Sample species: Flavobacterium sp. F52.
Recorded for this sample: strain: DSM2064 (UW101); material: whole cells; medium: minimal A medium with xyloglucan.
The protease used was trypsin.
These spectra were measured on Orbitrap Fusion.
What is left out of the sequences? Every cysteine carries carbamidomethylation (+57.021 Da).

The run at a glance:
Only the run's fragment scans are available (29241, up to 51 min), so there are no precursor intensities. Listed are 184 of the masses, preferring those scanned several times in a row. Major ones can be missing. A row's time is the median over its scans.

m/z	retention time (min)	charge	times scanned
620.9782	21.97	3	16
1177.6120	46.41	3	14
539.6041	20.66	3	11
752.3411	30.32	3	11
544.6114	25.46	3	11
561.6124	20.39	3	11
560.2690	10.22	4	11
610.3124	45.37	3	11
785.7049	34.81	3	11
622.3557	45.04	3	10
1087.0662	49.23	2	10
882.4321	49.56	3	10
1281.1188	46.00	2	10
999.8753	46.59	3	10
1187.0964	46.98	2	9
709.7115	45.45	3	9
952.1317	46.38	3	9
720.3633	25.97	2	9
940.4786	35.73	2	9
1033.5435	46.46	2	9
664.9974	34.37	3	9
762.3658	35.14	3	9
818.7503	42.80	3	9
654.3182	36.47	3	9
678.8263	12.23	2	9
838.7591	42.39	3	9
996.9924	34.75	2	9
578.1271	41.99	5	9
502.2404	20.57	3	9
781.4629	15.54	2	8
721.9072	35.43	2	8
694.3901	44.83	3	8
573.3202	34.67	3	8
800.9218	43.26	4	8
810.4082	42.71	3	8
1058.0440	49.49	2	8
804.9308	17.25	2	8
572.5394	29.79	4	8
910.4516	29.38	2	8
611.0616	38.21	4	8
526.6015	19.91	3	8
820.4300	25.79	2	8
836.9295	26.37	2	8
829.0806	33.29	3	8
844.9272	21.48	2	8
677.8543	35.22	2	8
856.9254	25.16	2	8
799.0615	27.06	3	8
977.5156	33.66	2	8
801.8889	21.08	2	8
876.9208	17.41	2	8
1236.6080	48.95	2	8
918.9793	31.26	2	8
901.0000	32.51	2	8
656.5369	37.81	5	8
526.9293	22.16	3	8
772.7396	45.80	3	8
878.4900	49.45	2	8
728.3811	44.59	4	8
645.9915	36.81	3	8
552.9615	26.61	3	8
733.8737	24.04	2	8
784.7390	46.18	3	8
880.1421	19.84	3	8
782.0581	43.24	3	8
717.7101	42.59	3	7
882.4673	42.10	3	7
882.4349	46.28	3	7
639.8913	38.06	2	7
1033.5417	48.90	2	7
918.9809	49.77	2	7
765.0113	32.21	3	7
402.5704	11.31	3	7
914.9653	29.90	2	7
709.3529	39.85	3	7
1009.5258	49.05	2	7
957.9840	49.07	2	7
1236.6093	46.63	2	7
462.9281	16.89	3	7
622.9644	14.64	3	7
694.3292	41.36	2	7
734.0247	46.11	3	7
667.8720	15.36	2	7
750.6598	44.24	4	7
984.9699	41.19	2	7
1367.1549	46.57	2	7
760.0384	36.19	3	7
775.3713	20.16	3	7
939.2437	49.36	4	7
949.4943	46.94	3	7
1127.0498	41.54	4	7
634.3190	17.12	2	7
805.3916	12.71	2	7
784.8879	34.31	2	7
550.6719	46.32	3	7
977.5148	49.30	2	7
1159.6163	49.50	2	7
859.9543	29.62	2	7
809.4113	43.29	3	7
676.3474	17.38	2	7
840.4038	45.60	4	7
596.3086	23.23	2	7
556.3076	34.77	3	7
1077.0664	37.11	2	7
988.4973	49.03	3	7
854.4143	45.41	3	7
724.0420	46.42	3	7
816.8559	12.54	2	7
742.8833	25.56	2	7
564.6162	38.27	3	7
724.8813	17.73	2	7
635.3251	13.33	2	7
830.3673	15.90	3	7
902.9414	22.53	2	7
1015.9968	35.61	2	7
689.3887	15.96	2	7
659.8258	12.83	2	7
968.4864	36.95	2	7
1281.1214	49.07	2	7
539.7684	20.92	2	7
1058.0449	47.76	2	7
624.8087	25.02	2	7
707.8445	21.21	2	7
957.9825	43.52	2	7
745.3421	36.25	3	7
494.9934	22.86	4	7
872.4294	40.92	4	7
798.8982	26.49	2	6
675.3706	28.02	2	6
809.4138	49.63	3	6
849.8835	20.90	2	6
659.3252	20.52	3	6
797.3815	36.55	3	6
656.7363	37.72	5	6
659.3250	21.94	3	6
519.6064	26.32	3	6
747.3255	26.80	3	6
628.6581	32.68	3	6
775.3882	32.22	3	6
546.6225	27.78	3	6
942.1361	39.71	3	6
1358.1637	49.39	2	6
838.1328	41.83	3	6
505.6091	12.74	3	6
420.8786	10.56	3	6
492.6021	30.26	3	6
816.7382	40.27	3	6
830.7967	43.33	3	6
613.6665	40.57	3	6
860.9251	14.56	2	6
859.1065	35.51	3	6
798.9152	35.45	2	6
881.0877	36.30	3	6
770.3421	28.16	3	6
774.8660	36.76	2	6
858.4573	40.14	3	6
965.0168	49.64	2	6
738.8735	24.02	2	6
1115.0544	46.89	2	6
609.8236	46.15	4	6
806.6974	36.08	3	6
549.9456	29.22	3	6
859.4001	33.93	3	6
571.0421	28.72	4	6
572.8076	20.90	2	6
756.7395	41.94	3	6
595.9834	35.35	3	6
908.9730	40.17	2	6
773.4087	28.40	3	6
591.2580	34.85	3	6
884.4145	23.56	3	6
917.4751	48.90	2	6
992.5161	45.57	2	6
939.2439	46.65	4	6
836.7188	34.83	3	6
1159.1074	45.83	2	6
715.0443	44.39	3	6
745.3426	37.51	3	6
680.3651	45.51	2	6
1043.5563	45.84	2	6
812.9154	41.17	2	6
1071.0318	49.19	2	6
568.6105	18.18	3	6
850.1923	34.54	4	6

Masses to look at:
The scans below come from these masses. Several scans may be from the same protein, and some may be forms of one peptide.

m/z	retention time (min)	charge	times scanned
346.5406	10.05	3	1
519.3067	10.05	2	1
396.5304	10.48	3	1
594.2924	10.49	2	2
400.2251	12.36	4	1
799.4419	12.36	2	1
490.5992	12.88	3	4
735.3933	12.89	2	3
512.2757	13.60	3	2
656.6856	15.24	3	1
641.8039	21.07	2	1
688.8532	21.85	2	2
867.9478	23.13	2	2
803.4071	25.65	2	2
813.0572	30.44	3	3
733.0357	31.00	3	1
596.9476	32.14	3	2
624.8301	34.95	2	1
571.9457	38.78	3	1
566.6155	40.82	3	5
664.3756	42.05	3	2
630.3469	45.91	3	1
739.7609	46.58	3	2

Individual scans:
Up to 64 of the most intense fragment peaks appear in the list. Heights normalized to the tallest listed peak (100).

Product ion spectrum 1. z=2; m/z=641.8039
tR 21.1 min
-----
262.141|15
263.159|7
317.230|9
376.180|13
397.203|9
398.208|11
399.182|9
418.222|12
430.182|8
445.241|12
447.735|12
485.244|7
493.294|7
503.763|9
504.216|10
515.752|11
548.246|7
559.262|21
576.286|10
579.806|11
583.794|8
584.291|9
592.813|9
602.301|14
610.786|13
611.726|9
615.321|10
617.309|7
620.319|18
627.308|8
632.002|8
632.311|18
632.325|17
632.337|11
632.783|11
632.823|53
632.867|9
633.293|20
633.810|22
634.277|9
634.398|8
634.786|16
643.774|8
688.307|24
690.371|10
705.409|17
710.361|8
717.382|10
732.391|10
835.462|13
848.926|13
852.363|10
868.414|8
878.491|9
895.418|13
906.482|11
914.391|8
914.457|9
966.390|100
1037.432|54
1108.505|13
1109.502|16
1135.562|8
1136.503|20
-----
Rank 1: RDWTEYDAVK
Confidence: confident, 98%
Peak assignments:
b7	966.390
b8	1037.432
b5	688.307
b4	559.262
b9	1136.503
p-NH3++	633.293
y9-H2O isotope	1109.502
y9-H2O	1108.505

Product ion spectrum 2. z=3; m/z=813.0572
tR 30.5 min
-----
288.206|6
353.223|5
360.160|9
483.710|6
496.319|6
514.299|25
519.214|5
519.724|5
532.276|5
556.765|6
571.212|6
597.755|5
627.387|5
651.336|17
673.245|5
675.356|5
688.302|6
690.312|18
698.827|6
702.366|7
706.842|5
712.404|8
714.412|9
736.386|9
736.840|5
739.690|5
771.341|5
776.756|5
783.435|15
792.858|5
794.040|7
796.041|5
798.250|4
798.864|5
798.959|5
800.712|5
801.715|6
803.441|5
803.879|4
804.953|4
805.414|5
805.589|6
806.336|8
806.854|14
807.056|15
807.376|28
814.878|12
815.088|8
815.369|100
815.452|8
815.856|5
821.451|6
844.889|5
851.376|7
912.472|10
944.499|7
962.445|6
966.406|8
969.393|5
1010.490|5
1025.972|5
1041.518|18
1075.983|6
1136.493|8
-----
Against scan 1, this peptide measures about 1154.56 Da heavier. Recurring here: that scan's b5, b7 and b9.
Rank 1: RDWTEYDAVKDNETSIPEIR
Confidence: confident, 99%
Peak assignments:
p-NH3+++	807.376
y4	514.299
y9-NH3	1041.518
b11++	690.312
y11++	651.336
p-H2O+++	807.056
y13++	736.386
y6	714.412
y7	815.452
b7	966.406
b9	1136.493
y8	944.499
b6	851.376
b7++	483.710
b5	688.302
b16++	962.445
y2	288.206
y5	627.387
b8++	519.214

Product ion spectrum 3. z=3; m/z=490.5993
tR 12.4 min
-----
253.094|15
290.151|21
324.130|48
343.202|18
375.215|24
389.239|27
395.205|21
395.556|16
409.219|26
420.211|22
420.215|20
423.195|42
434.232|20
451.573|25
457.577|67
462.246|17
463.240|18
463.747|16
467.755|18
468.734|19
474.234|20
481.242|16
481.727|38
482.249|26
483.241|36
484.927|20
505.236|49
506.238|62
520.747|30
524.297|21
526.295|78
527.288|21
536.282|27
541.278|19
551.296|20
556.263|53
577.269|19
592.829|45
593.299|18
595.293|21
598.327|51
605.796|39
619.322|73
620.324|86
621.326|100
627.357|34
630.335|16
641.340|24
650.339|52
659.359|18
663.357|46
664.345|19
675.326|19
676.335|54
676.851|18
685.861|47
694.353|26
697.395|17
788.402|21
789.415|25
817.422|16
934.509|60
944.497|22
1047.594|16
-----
Rank 1: VADHIGTIHHEIK
Confidence: leaning, 70%
Other possibilities: VADHLGTIHHEIK - doubtful, 25%
Peak assignments for the first candidate:
y4	526.295
y12+++	457.577
y8	934.509
b7-H2O	676.335
y11++	650.339
int(ADH)	324.130
y12++	685.861
y5	663.357
y10++	592.829
b4	423.195
b11++	605.796
y3	389.239
b5	536.282
b7	694.353
int(HIGT)	409.219
b8-H2O	789.415
y11-H2O++	641.340
b9	944.497
y9++	524.297
a4	395.205
p-NH3+++	484.927
b10++	541.278
b6	593.299
y12-H2O++	676.851
y8++	467.755
b9-H2O++	463.747
y9	1047.594
y10+++	395.556

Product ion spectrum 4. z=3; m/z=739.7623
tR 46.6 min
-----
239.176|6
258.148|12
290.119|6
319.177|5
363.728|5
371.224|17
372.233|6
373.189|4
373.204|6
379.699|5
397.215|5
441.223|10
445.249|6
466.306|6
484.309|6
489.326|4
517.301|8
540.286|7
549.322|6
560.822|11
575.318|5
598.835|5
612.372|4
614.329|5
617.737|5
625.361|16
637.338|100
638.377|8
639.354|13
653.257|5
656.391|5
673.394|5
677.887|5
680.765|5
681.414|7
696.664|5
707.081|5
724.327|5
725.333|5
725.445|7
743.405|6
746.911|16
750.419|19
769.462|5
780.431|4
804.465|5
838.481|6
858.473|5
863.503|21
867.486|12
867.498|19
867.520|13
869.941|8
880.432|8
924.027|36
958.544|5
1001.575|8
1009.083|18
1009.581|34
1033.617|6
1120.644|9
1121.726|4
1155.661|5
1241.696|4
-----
Rank 1: TVGLLQLMLQSGILIPVHER
Confidence: confident, 99%
Peak assignments:
y5	637.338
y16++	924.027
y18++ isotope	1009.581
y7	863.503
y6	750.419
y18++	1009.083
b4	371.224
y13++	746.911
b3	258.148
y15++	867.486
y10++	560.822
y3	441.223
y10	1120.644
y9++	517.301
b7	725.445
y4	540.286
b5-H2O	466.306
b5	484.309
b8-H2O	838.481
y9	1033.617
y15-H2O++	858.473
y5++	319.177
b6	612.372
b12	1241.696
int(QLM)	373.189

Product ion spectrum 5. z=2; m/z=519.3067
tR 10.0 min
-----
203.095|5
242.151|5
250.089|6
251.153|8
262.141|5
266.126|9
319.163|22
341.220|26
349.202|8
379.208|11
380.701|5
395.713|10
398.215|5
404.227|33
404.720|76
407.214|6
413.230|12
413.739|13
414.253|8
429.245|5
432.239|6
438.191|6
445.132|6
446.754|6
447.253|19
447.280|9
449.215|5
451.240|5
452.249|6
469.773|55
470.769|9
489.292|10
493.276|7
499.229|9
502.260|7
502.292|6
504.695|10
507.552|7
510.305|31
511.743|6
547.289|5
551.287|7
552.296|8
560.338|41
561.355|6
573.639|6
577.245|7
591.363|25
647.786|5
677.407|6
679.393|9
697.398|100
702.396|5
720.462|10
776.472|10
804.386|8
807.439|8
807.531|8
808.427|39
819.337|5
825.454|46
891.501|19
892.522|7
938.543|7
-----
Rank 1: VLQHLKGDK
Confidence: confident, 99%
Peak assignments:
y6	697.398
y7-NH3++	404.720
y8++	469.773
y7	825.454
y5	560.338
y7-NH3	808.427
y7-H2O++	404.227
p-H2O++	510.305
b3	341.220
b5	591.363
y3	319.163
b8	891.501
y4	447.253
y7++	413.230
int(LQH)	379.208
b7	776.472
int(QH)	266.126
y6-H2O	679.393
y6++	349.202
y7-H2O	807.439
y8	938.543
int(LQ)	242.151
y4-H2O	429.245
y2	262.141

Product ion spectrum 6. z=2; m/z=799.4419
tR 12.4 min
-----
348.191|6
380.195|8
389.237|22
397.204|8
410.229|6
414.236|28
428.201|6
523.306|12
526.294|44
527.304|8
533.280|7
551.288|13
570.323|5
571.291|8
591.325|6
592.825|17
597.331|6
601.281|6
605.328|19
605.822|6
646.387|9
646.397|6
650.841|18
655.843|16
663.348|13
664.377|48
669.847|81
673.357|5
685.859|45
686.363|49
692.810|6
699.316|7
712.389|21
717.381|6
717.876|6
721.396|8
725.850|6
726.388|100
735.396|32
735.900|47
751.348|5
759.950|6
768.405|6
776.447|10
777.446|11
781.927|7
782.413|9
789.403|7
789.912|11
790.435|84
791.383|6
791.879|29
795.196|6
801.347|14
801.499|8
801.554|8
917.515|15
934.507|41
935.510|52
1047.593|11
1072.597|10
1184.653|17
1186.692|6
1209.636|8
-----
Rank 1: KVADHIGTIHHEIK
Confidence: leaning, 70%
Other possibilities: KVADHLGTIHHEIK - doubtful, 25%
Peak assignments for the first candidate:
b13++	726.388
p-H2O++	790.435
b12++	669.847
y12++ isotope	686.363
b6	664.377
y13++ isotope	735.900
y12++	685.859
y4	526.294
y8	934.507
y13++	735.396
b4	414.236
y3	389.237
b11++	605.328
y10++	592.825
y10	1184.653
b9-H2O	917.515
y5	663.348
b5	551.288
y9	1047.593
b10	1072.597
y6	776.447
b7	721.396
b11	1209.636
b4-NH3	397.204
b5-H2O	533.280
b13-H2O++	717.381
b13-NH3++	717.876

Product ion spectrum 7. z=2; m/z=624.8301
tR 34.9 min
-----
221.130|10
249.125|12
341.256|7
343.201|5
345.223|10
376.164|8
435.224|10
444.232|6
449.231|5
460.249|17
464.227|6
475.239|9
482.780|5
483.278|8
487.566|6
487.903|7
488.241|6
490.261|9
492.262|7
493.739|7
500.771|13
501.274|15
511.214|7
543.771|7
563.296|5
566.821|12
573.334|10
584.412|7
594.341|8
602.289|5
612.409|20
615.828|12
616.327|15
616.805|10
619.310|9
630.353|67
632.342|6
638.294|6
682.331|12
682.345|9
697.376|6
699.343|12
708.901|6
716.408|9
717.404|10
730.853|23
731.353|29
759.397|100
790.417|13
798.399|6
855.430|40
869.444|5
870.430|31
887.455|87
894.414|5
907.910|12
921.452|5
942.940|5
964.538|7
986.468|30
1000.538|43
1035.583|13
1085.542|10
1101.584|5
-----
Rank 1: FTIQEGLDAVR
Confidence: confident, 99%
Peak assignments:
y7	759.397
y8	887.455
y6	630.353
y9	1000.538
y8-NH3	870.430
y4	460.249
y9++ isotope	501.274
p-H2O++ isotope	616.327
y9++	500.771
p-H2O++	615.828
b2	249.125
y3	345.223
y8-H2O++	435.224
y5	573.334
a2	221.130
b4	490.261
b5	619.310
y9-NH3++	492.262
y8++	444.232
y8-H2O	869.444
y10	1101.584

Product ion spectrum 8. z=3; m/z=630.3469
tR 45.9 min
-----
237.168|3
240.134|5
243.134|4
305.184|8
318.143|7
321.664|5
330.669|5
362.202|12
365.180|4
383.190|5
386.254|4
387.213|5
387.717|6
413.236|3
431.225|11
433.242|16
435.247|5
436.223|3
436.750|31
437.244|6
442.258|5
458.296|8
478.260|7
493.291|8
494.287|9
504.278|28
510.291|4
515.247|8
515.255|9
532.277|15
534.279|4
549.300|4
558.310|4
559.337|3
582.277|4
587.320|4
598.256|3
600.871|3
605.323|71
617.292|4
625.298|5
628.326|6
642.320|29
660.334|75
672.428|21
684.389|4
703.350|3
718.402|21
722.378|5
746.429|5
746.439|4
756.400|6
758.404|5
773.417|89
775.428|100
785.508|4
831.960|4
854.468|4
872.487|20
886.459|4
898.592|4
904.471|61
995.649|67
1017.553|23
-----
Rank 1: [+26.0157]-QYLTQIVIEGITAAGGTK
Confidence: fairly confident, 90%
Peak assignments:
y9	775.428
b6	773.417
b5	660.334
y7	605.323
y10	904.471
b5-H2O	642.320
y6	504.278
y11	1017.553
y8	718.402
b7	872.487
y5	433.242
b4	532.277
y4	362.202
b3	431.225
b4-NH3	515.247
y3	305.184
b2	318.143
b6-NH3	756.400
y9-NH3	758.404
y10-H2O	886.459
b7-H2O	854.468
y7-H2O	587.320
int(IE)	243.134
int(IEGI)	413.236

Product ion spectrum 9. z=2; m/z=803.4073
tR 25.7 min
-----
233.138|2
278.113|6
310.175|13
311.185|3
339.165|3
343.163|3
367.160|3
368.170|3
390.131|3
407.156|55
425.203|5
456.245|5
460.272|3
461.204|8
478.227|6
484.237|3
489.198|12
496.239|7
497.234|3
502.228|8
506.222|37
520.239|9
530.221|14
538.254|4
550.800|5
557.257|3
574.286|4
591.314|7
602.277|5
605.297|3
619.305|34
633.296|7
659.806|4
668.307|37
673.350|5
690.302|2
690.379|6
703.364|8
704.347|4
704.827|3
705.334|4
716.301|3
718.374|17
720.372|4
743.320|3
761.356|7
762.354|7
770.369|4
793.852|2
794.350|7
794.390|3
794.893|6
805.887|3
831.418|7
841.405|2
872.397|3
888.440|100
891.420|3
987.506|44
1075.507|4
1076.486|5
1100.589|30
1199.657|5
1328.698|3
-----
Rank 1: YNEVLVGQNEELAK
Confidence: confident, 99%
Peak assignments:
y8	888.440
b3	407.156
y9	987.506
b4	506.222
b5	619.305
y10	1100.589
b6	718.374
b4-NH3	489.198
y6	703.364
a5	591.314
y7	831.418
p-NH3++	794.893
b2	278.113
a4	478.227
a6	690.379
b5-NH3	602.277
y10++	550.800
int(NEVL)	456.245
y11	1199.657
b3-NH3	390.131
y4	460.272
y12	1328.698

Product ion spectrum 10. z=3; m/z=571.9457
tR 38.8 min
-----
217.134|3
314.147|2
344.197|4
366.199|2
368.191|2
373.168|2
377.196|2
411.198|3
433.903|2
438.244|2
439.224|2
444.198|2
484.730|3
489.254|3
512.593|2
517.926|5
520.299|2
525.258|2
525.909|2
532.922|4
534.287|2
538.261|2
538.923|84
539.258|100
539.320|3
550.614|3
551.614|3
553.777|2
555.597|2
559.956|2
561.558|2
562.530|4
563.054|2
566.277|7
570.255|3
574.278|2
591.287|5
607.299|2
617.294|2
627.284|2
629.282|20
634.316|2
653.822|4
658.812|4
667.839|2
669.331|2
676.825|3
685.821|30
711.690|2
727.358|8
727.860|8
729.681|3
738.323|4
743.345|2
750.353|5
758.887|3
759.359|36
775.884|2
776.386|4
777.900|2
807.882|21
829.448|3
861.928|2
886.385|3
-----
Rank 1: VPFLDKEFM[+15.9949]DVAMR
Confidence: confident, 99%
Peak assignments:
y13+++ isotope	539.258
y13+++	538.923
y12++	759.359
y11++	685.821
y13++	807.882
y10++	629.282
y12-CH4SO++ isotope	727.860
y12-CH4SO++	727.358
p-NH3+++	566.277
y12-H2O++	750.353
y5	591.287
b3	344.197
y6	738.323
y11-CH4SO++	653.822
p-CH4SO+++	550.614
y11-H2O++	676.825
b7	829.448
y3	377.196
int(DKE)	373.168
y13-CH4SO++	775.884
b11++	669.331

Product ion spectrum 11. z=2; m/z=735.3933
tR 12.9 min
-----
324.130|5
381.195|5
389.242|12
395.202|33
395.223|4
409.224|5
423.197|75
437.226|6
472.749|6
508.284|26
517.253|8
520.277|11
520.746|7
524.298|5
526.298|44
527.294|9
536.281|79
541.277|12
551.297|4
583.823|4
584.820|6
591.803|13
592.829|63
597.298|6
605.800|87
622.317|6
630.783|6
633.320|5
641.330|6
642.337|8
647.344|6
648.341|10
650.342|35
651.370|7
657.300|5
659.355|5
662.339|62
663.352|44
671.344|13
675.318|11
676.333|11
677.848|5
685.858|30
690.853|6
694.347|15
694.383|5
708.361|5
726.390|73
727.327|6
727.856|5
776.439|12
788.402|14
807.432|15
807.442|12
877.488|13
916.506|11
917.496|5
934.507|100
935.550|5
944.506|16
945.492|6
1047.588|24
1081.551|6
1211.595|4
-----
Rank 1: VADHIGTIHHEIK
Confidence: leaning, 70%
Other possibilities: VADHLGTIHHEIK - doubtful, 25%
Peak assignments for the first candidate:
y8	934.507
b11++	605.800
b5	536.281
b4	423.197
p-H2O++	726.390
y10++	592.829
b12++	662.339
y5	663.352
y4	526.298
y11++	650.342
a4	395.202
y12++	685.858
y4-H2O	508.284
y9	1047.588
b7	694.347
b8	807.432
y7	877.488
b10++	541.277
y6	776.439
y3	389.242
y8-H2O	916.506
b7-H2O	676.333
int(IHHE)	517.253
b9++	472.749
b10	1081.551
y11-H2O++	641.330
int(ADH)	324.130
y9++	524.298
y10-H2O++	583.823

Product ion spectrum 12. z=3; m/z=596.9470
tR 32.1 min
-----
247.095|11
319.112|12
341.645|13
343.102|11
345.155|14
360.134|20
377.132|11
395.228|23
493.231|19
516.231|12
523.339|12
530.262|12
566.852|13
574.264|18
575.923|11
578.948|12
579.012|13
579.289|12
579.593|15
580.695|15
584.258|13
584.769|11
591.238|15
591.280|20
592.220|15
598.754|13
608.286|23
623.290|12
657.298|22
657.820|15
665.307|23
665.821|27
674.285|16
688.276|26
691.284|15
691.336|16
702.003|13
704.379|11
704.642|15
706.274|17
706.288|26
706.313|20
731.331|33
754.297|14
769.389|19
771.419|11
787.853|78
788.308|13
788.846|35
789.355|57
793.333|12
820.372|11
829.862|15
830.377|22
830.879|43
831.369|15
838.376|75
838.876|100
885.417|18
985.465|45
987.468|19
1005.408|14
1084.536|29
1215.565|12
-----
Rank 1: ITNMNMVTDMDKFTK
Confidence: confident, 99%
Peak assignments:
y14++ isotope	838.876
y13++	787.853
y14++	838.376
y8	985.465
y9	1084.536
b6-NH3	688.276
y10++	608.286
y11++	665.307
y3	395.228
int(NMN)	360.134
y8++	493.231
y6	769.389
b5	574.264
y14-NH3++	829.862
y10	1215.565
int(MNM)	377.132

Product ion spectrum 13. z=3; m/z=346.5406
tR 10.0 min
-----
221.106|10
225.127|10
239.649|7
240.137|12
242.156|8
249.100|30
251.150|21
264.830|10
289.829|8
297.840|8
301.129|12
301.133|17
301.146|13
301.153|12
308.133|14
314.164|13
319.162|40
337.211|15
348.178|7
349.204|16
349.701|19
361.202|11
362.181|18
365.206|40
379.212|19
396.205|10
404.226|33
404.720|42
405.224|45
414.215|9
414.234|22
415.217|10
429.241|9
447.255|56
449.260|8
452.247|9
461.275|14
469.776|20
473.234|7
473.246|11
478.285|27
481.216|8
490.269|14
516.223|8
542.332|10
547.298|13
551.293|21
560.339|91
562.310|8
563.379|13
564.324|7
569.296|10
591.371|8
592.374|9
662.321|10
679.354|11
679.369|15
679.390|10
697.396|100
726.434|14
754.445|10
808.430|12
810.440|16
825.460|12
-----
Same neutral mass as scan 5, at another charge and at about the same time. The peaks in common include scan 5's b5, y3, y4, y5, y6, y6++, y7 and y8++.
Rank 1: VLQHLKGDK
Confidence: confident, 99%
Peak assignments:
y6	697.396
y5	560.339
y4	447.255
y7-NH3++	404.720
y3	319.162
y7-H2O++	404.226
b4	478.285
int(LKGD)	414.234
int(HL)	251.150
y8++	469.776
int(LQH)	379.212
y6++	349.204
y7	825.460
y7-NH3	808.430
y3-H2O	301.153
y6-H2O	679.390
y5-H2O	542.332
y4-H2O	429.241
b5	591.371

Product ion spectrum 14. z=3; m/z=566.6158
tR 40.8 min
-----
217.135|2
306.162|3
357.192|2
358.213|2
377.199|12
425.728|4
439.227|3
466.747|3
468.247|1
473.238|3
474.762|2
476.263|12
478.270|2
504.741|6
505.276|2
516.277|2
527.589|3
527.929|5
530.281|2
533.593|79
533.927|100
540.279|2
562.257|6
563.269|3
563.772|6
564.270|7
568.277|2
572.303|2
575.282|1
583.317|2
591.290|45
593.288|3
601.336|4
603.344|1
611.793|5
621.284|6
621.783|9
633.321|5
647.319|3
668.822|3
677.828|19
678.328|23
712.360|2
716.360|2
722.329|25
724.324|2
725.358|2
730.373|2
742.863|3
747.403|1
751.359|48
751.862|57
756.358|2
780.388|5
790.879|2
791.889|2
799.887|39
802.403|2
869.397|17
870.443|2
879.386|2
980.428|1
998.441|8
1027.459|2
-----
Against scan 10, this peptide measures about 15.99 Da lighter. Shared peaks include that scan's y3 and y5. Moved by the same mass, divided by the ion's charge: that scan's y6 to 722.329, y10++ to 621.284, y11++ to 677.828, y12++ to 751.359, y13++ to 799.887.
Rank 1: VPFLDKEFMDVAMR
Confidence: confident, 99%
Peak assignments:
y13+++ isotope	533.927
y13+++	533.593
y12++ isotope	751.862
y12++	751.359
y5	591.290
y13++	799.887
y6	722.329
y11++ isotope	678.328
y11++	677.828
y7	869.397
y4	476.263
y3	377.199
y8	998.441
y9++ isotope	564.270
y10++	621.284
y9++	563.772
b10++	611.793
int(PFLDK)	601.336
int(PFLD)	473.238
y2	306.162
y11-H2O++	668.822
int(PFLDKE)	730.373
y13-H2O++	790.879
int(PFL)	358.213
b5	572.303
y8-H2O	980.428

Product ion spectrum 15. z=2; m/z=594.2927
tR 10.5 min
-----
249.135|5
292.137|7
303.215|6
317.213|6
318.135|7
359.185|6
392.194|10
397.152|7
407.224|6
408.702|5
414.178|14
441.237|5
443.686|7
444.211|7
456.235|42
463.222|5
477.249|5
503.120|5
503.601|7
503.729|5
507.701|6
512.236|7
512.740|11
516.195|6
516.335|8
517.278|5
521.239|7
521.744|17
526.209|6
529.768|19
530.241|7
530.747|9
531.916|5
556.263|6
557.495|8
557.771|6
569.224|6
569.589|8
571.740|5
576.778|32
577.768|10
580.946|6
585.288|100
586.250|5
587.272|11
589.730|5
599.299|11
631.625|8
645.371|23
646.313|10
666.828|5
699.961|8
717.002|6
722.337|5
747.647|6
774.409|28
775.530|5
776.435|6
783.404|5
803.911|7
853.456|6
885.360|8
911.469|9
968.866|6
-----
Rank 1: EFHEENVRK
Confidence: confident, 99%
Peak assignments:
p-H2O++	585.288
y7++	456.235
y6	774.409
y5	645.371
y8++	529.768
b3	414.178
y7	911.469
y4	516.335
b7	885.360
b8++	521.239
b8-H2O++	512.236
y2	303.215

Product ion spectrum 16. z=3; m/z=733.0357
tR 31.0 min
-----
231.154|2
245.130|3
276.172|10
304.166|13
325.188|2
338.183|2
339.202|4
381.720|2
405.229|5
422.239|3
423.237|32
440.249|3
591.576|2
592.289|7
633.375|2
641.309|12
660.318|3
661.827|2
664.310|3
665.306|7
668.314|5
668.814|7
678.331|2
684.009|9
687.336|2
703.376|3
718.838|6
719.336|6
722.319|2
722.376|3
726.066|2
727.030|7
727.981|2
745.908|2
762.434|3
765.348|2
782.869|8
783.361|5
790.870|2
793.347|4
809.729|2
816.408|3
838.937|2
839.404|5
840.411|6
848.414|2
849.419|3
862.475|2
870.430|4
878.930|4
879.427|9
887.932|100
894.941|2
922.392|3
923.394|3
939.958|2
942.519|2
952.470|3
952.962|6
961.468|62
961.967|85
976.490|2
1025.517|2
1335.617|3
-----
Rank 1: FKFPLQTPTSKEEYYYR
Confidence: confident, 99%
Peak assignments:
y14++	887.932
y15++ isotope	961.967
y15++	961.468
b3	423.237
b2	276.172
y14-NH3++	879.427
y16+++	684.009
y12++	782.869
y14+++	592.289
p-H2O+++	727.030
y10++ isotope	668.814
y15-NH3++	952.962
y11++ isotope	719.336
b14-NH3++	840.411
y11++	718.838
y13++	839.404
y10++	668.314
b3-H2O	405.229
int(PLQ)	339.202
y5	793.347
y14-H2O++	878.930
int(PLQT)	440.249
int(FP)	245.130
y4	664.310
y15-H2O++	952.470
y6	922.392
y10	1335.617
b7	862.475
y16++	1025.517
b5	633.375
y2	338.183
b8-NH3	942.519

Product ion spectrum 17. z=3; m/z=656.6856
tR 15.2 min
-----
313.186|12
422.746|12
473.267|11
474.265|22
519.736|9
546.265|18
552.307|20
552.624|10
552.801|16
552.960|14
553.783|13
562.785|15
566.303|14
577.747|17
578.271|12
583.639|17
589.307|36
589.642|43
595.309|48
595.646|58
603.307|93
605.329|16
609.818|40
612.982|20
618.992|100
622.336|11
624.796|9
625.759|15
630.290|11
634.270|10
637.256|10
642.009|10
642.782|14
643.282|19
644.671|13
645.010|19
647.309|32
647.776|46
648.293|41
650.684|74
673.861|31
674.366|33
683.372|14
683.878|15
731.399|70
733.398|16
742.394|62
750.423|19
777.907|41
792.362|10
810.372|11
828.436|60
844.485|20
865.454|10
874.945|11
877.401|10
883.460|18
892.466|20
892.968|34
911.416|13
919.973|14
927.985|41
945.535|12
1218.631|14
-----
Rank 1: no peptide assigned

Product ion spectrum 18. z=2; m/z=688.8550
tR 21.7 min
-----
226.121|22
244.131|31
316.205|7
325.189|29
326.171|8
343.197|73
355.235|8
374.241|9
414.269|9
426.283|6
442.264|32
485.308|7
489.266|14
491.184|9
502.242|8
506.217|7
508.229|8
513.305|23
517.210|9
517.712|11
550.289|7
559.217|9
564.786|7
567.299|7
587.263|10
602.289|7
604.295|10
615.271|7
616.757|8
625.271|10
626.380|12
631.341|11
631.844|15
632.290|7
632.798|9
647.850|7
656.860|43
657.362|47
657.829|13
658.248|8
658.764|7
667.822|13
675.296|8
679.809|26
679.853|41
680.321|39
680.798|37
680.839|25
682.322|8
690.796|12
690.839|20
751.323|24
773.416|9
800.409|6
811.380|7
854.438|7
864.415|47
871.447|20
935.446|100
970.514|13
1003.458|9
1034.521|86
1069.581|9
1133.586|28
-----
Rank 1: DKVVALM[+15.9949]DDLNK
Confidence: confident, 99%
Peak assignments:
y8	935.446
y9	1034.521
b3	343.197
y7	864.415
p-CH4SO++ isotope	657.362
p-CH4SO++	656.860
p-H2O++	679.853
b4	442.264
b2	244.131
b3-H2O	325.189
y10	1133.586
y6	751.323
b5	513.305
b2-H2O	226.121
y8-CH4SO	871.447
y11++ isotope	631.844
y4	489.266
y9-CH4SO	970.514
b6	626.380
y11++	631.341
y5-NH3	587.263
y5	604.295
a4	414.269
y3	374.241
int(LM[+15.9949]DD)	491.184
b9	1003.458
b7	773.416
y10-CH4SO	1069.581
b3-NH3	326.171
b9++	502.242
y10++	567.299
a5	485.308
y7-CH4SO	800.409

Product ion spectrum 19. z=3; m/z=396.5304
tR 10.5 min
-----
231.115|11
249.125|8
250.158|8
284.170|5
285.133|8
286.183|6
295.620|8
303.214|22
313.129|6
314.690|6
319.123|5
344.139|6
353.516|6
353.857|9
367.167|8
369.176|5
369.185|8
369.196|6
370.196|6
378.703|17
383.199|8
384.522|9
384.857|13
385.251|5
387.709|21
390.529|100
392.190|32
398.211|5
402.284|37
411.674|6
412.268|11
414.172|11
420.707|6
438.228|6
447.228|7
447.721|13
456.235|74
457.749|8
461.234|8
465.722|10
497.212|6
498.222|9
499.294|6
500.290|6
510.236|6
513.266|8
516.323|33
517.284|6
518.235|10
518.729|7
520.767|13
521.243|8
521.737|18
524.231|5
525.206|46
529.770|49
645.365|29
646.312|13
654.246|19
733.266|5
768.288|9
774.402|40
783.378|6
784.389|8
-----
The same neutral mass as scan 15, in a different charge state and at about the same time. The peaks in common include scan 15's b3, b8++, y2, y4, y5, y6, y7++ and y8++.
Rank 1: EFHEENVRK
Confidence: confident, 99%
Peak assignments:
p-H2O+++	390.529
y7++	456.235
y8++	529.770
b4-H2O	525.206
y6	774.402
y3	402.284
y4	516.323
y5	645.365
y2	303.214
y6++	387.709
b5-H2O	654.246
y6-H2O++	378.703
y7-NH3++	447.721
y8-H2O++	520.767
b3	414.172
b6-H2O	768.288
b8++	521.243
int(FH)	285.133
a2	249.125
y7-H2O++	447.228
y2-NH3	286.183
y4-NH3	499.294
y8+++	353.516
y3-NH3	385.251

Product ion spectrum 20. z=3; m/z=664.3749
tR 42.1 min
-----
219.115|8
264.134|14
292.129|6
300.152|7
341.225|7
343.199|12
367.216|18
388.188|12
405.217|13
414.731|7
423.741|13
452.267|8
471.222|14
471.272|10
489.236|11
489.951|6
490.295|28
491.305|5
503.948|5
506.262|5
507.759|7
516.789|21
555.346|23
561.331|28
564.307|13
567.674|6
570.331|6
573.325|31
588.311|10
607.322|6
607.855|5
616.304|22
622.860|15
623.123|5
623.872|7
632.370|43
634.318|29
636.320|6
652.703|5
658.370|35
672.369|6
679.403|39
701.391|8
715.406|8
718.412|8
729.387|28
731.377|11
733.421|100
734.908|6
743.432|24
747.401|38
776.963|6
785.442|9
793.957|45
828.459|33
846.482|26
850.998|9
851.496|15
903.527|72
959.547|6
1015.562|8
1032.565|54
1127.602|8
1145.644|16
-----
Rank 1: QYLTQIVIEGITAAGGTKK
Confidence: confident, 99%
Peak assignments:
y8	733.421
y10	903.527
y11	1032.565
y16++	793.957
y7	632.370
y14++	679.403
b6	747.401
p-H2O+++	658.370
b7-H2O	828.459
y12++	573.325
b5	634.318
b6-H2O	729.387
y6	561.331
y5	490.295
b7	846.482
y15++	743.432
b5-H2O	616.304
y11++	516.789
y8++	367.216
y12	1145.644
y13++	622.860
a2	264.134
b3	405.217
b3-NH3	388.188
int(LTQ)	343.199
b4-NH3	489.236
y16-NH3++	785.442
y11-NH3	1015.562
b10-H2O	1127.602
y10++	452.267
y8-H2O	715.406
int(IEG)	300.152
b2	292.129
y15-NH3++	734.908
b8	959.547
b4	506.262

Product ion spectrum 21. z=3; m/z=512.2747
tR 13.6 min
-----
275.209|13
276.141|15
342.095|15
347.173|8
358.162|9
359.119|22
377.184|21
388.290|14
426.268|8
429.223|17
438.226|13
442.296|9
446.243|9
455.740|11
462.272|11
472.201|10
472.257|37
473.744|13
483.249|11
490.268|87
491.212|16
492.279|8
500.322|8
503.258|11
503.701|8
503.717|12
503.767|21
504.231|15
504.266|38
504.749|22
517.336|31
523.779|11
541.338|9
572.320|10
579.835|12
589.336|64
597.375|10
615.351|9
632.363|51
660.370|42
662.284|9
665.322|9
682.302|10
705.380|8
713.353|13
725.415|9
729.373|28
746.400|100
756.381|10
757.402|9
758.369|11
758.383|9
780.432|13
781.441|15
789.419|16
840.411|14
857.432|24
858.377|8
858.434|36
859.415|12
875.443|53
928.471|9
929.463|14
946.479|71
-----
Rank 1: M[+15.9949]KTLVAENDELKK
Confidence: confident, 99%
Peak assignments:
y6	746.400
b4	490.268
y8	946.479
b5	589.336
y7	875.443
y5	632.363
b6	660.370
b4-H2O	472.257
y4	517.336
y6-NH3	729.373
y7-H2O	857.432
int(END)	359.119
b3	377.184
y7-H2O++	429.223
b7	789.419
b2	276.141
y3	388.290
y8-NH3	929.463
y8++	473.744
y7++	438.226
y2	275.209
a4	462.272
int(NDEL)	472.201
int(DEL)	358.162
y8-H2O	928.471
b7-CH4SO	725.415
b4-CH4SO	426.268

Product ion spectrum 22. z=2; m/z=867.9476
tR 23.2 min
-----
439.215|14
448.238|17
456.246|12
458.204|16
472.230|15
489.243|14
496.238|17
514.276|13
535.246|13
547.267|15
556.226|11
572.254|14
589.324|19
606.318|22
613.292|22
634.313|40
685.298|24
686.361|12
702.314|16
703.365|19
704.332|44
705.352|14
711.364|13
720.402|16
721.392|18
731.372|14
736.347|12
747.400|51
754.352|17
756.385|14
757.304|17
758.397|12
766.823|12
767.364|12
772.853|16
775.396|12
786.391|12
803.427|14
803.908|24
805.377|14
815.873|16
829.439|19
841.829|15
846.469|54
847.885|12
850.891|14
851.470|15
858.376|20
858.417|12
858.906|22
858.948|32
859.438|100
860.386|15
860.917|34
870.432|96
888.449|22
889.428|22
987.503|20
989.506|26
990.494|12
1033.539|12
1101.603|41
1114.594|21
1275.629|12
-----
Rank 1: KYNEVLVGQN[+0.9840]EELAK
Confidence: tentative, 50%
Other possibilities: KYNEVLVGQ[+0.9840]NEELAK - doubtful, 10%; KYNEVLVGQNEELAK as its M+1 isotope - doubtful, 5%; none of these - doubtful, 35%
Peak assignments for the first candidate:
p-NH3++	859.438
b7	846.469
b6	747.400
y6	704.332
b5	634.313
p-H2O++	858.948
y14++	803.908
a5	606.318
y8	889.428
y5	589.324
b7-NH3	829.439
b4	535.246
b14-NH3++	786.391
b11	1275.629
int(NEVL)	456.246

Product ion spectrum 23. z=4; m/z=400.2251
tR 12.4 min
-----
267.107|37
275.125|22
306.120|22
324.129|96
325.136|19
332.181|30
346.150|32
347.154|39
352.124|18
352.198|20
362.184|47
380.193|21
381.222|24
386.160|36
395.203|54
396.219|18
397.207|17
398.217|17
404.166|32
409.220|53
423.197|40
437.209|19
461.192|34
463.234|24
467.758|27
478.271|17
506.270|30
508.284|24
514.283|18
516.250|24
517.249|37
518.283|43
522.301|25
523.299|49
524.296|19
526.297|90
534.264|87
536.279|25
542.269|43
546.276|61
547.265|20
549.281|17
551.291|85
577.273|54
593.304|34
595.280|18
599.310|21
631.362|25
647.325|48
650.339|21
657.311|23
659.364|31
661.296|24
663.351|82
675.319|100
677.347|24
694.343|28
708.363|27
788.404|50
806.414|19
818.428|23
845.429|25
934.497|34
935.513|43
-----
Rank 1: KVADHIGTIHHEIK
Confidence: leaning, 65%
Other possibilities: KVADHLGTIHHEIK - doubtful, 25%
Peak assignments for the first candidate:
int(ADH)	324.129
y4	526.297
b5-NH3	534.264
b5	551.291
y5	663.351
b9	935.513
int(VADH)	423.197
int(IHHE)	517.249
y8	934.497
int(HHE)	404.166
y5++	332.181
y8++	467.758
y4-H2O	508.284
y12-NH3++	677.347
int(HEI)	380.193
y11++	650.339
b7-H2O++	352.198
int(ADHI)	437.209
y9++	524.296
b4-H2O	396.219
b4-NH3	397.207

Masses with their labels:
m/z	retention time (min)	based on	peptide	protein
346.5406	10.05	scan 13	VLQHLKGDK	rplU
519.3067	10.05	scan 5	VLQHLKGDK	rplU
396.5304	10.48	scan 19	EFHEENVRK	asparagine synthase (glutamine-hydrolyzing) (A0A1G5EHP0)
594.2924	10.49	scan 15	EFHEENVRK	asparagine synthase (glutamine-hydrolyzing) (A0A1G5EHP0)
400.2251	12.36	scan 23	KVADHIGTIHHEIK (I or L uncertain)	asparagine synthase (glutamine-hydrolyzing) (A0A1G5EHP0)
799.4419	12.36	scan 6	KVADHIGTIHHEIK (I or L uncertain)	asparagine synthase (glutamine-hydrolyzing) (A0A1G5EHP0)
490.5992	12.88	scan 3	VADHIGTIHHEIK (I or L uncertain)	asparagine synthase (glutamine-hydrolyzing) (A0A1G5EHP0)
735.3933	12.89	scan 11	VADHIGTIHHEIK (I or L uncertain)	asparagine synthase (glutamine-hydrolyzing) (A0A1G5EHP0)
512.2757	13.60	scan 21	M[+15.9949]KTLVAENDELKK	Chromosome segregation protein SMC (A0AAC9D1Y3)
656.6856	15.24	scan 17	unknown	-
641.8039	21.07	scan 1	RDWTEYDAVK	asparagine synthase (glutamine-hydrolyzing) (A0A1G5EHP0)
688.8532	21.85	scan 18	DKVVALM[+15.9949]DDLNK	Chromosome segregation protein SMC (A0AAC9D1Y3)
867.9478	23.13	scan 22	KYNEVLVGQN[+0.9840]EELAK (only a guess)	Chromosome segregation protein SMC (A0AAC9D1Y3), if the peptide is right
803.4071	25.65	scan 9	YNEVLVGQNEELAK	Chromosome segregation protein SMC (A0AAC9D1Y3)
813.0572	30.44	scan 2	RDWTEYDAVKDNETSIPEIR	asparagine synthase (glutamine-hydrolyzing) (A0A1G5EHP0)
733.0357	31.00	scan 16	FKFPLQTPTSKEEYYYR	asparagine synthase (glutamine-hydrolyzing) (A0A1G5EHP0)
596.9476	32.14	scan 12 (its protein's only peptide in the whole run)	ITNMNMVTDMDKFTK	SPFH domain / Band 7 family protein (A0AAC9D108) (rests on one peptide)
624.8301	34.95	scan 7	FTIQEGLDAVR	asparagine synthase (glutamine-hydrolyzing) (A0A1G5EHP0)
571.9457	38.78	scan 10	VPFLDKEFM[+15.9949]DVAMR	asparagine synthase (glutamine-hydrolyzing) (A0A1G5EHP0)
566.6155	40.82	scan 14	VPFLDKEFMDVAMR	asparagine synthase (glutamine-hydrolyzing) (A0A1G5EHP0)
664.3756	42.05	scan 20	QYLTQIVIEGITAAGGTKK	rplU
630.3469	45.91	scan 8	[+26.0157]-QYLTQIVIEGITAAGGTK	rplU
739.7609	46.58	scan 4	TVGLLQLMLQSGILIPVHER	DNA mismatch repair protein MutS domain-containing protein (A0A444VYD3)

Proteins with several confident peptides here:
- Scans 1, 2, 3, 6, 7, 10, 11, 14, 15, 16, 19 and 23: 8 peptides of asparagine synthase (glutamine-hydrolyzing) (asnB_2, A0A1G5EHP0, Flavobacterium anhuiense). These scans cover residues 194-213, 286-310, 369-377, 402-415 and 484-500 of its 558 residues.
- Scans 5, 8, 13 and 20: 3 peptides of Large ribosomal subunit protein bL21 (rplU, A0A1G5ART7, Flavobacterium anhuiense). These scans cover residues 63-71 and 91-109 of its 147 residues.
- Scans 9, 18 and 21: 3 peptides of Chromosome segregation protein SMC (BB050_03019, A0AAC9D1Y3, Flavobacterium anhuiense). These scans cover residues 83-94, 113-125 and 147-160 of its 292 residues. Scan 22 may belong here too.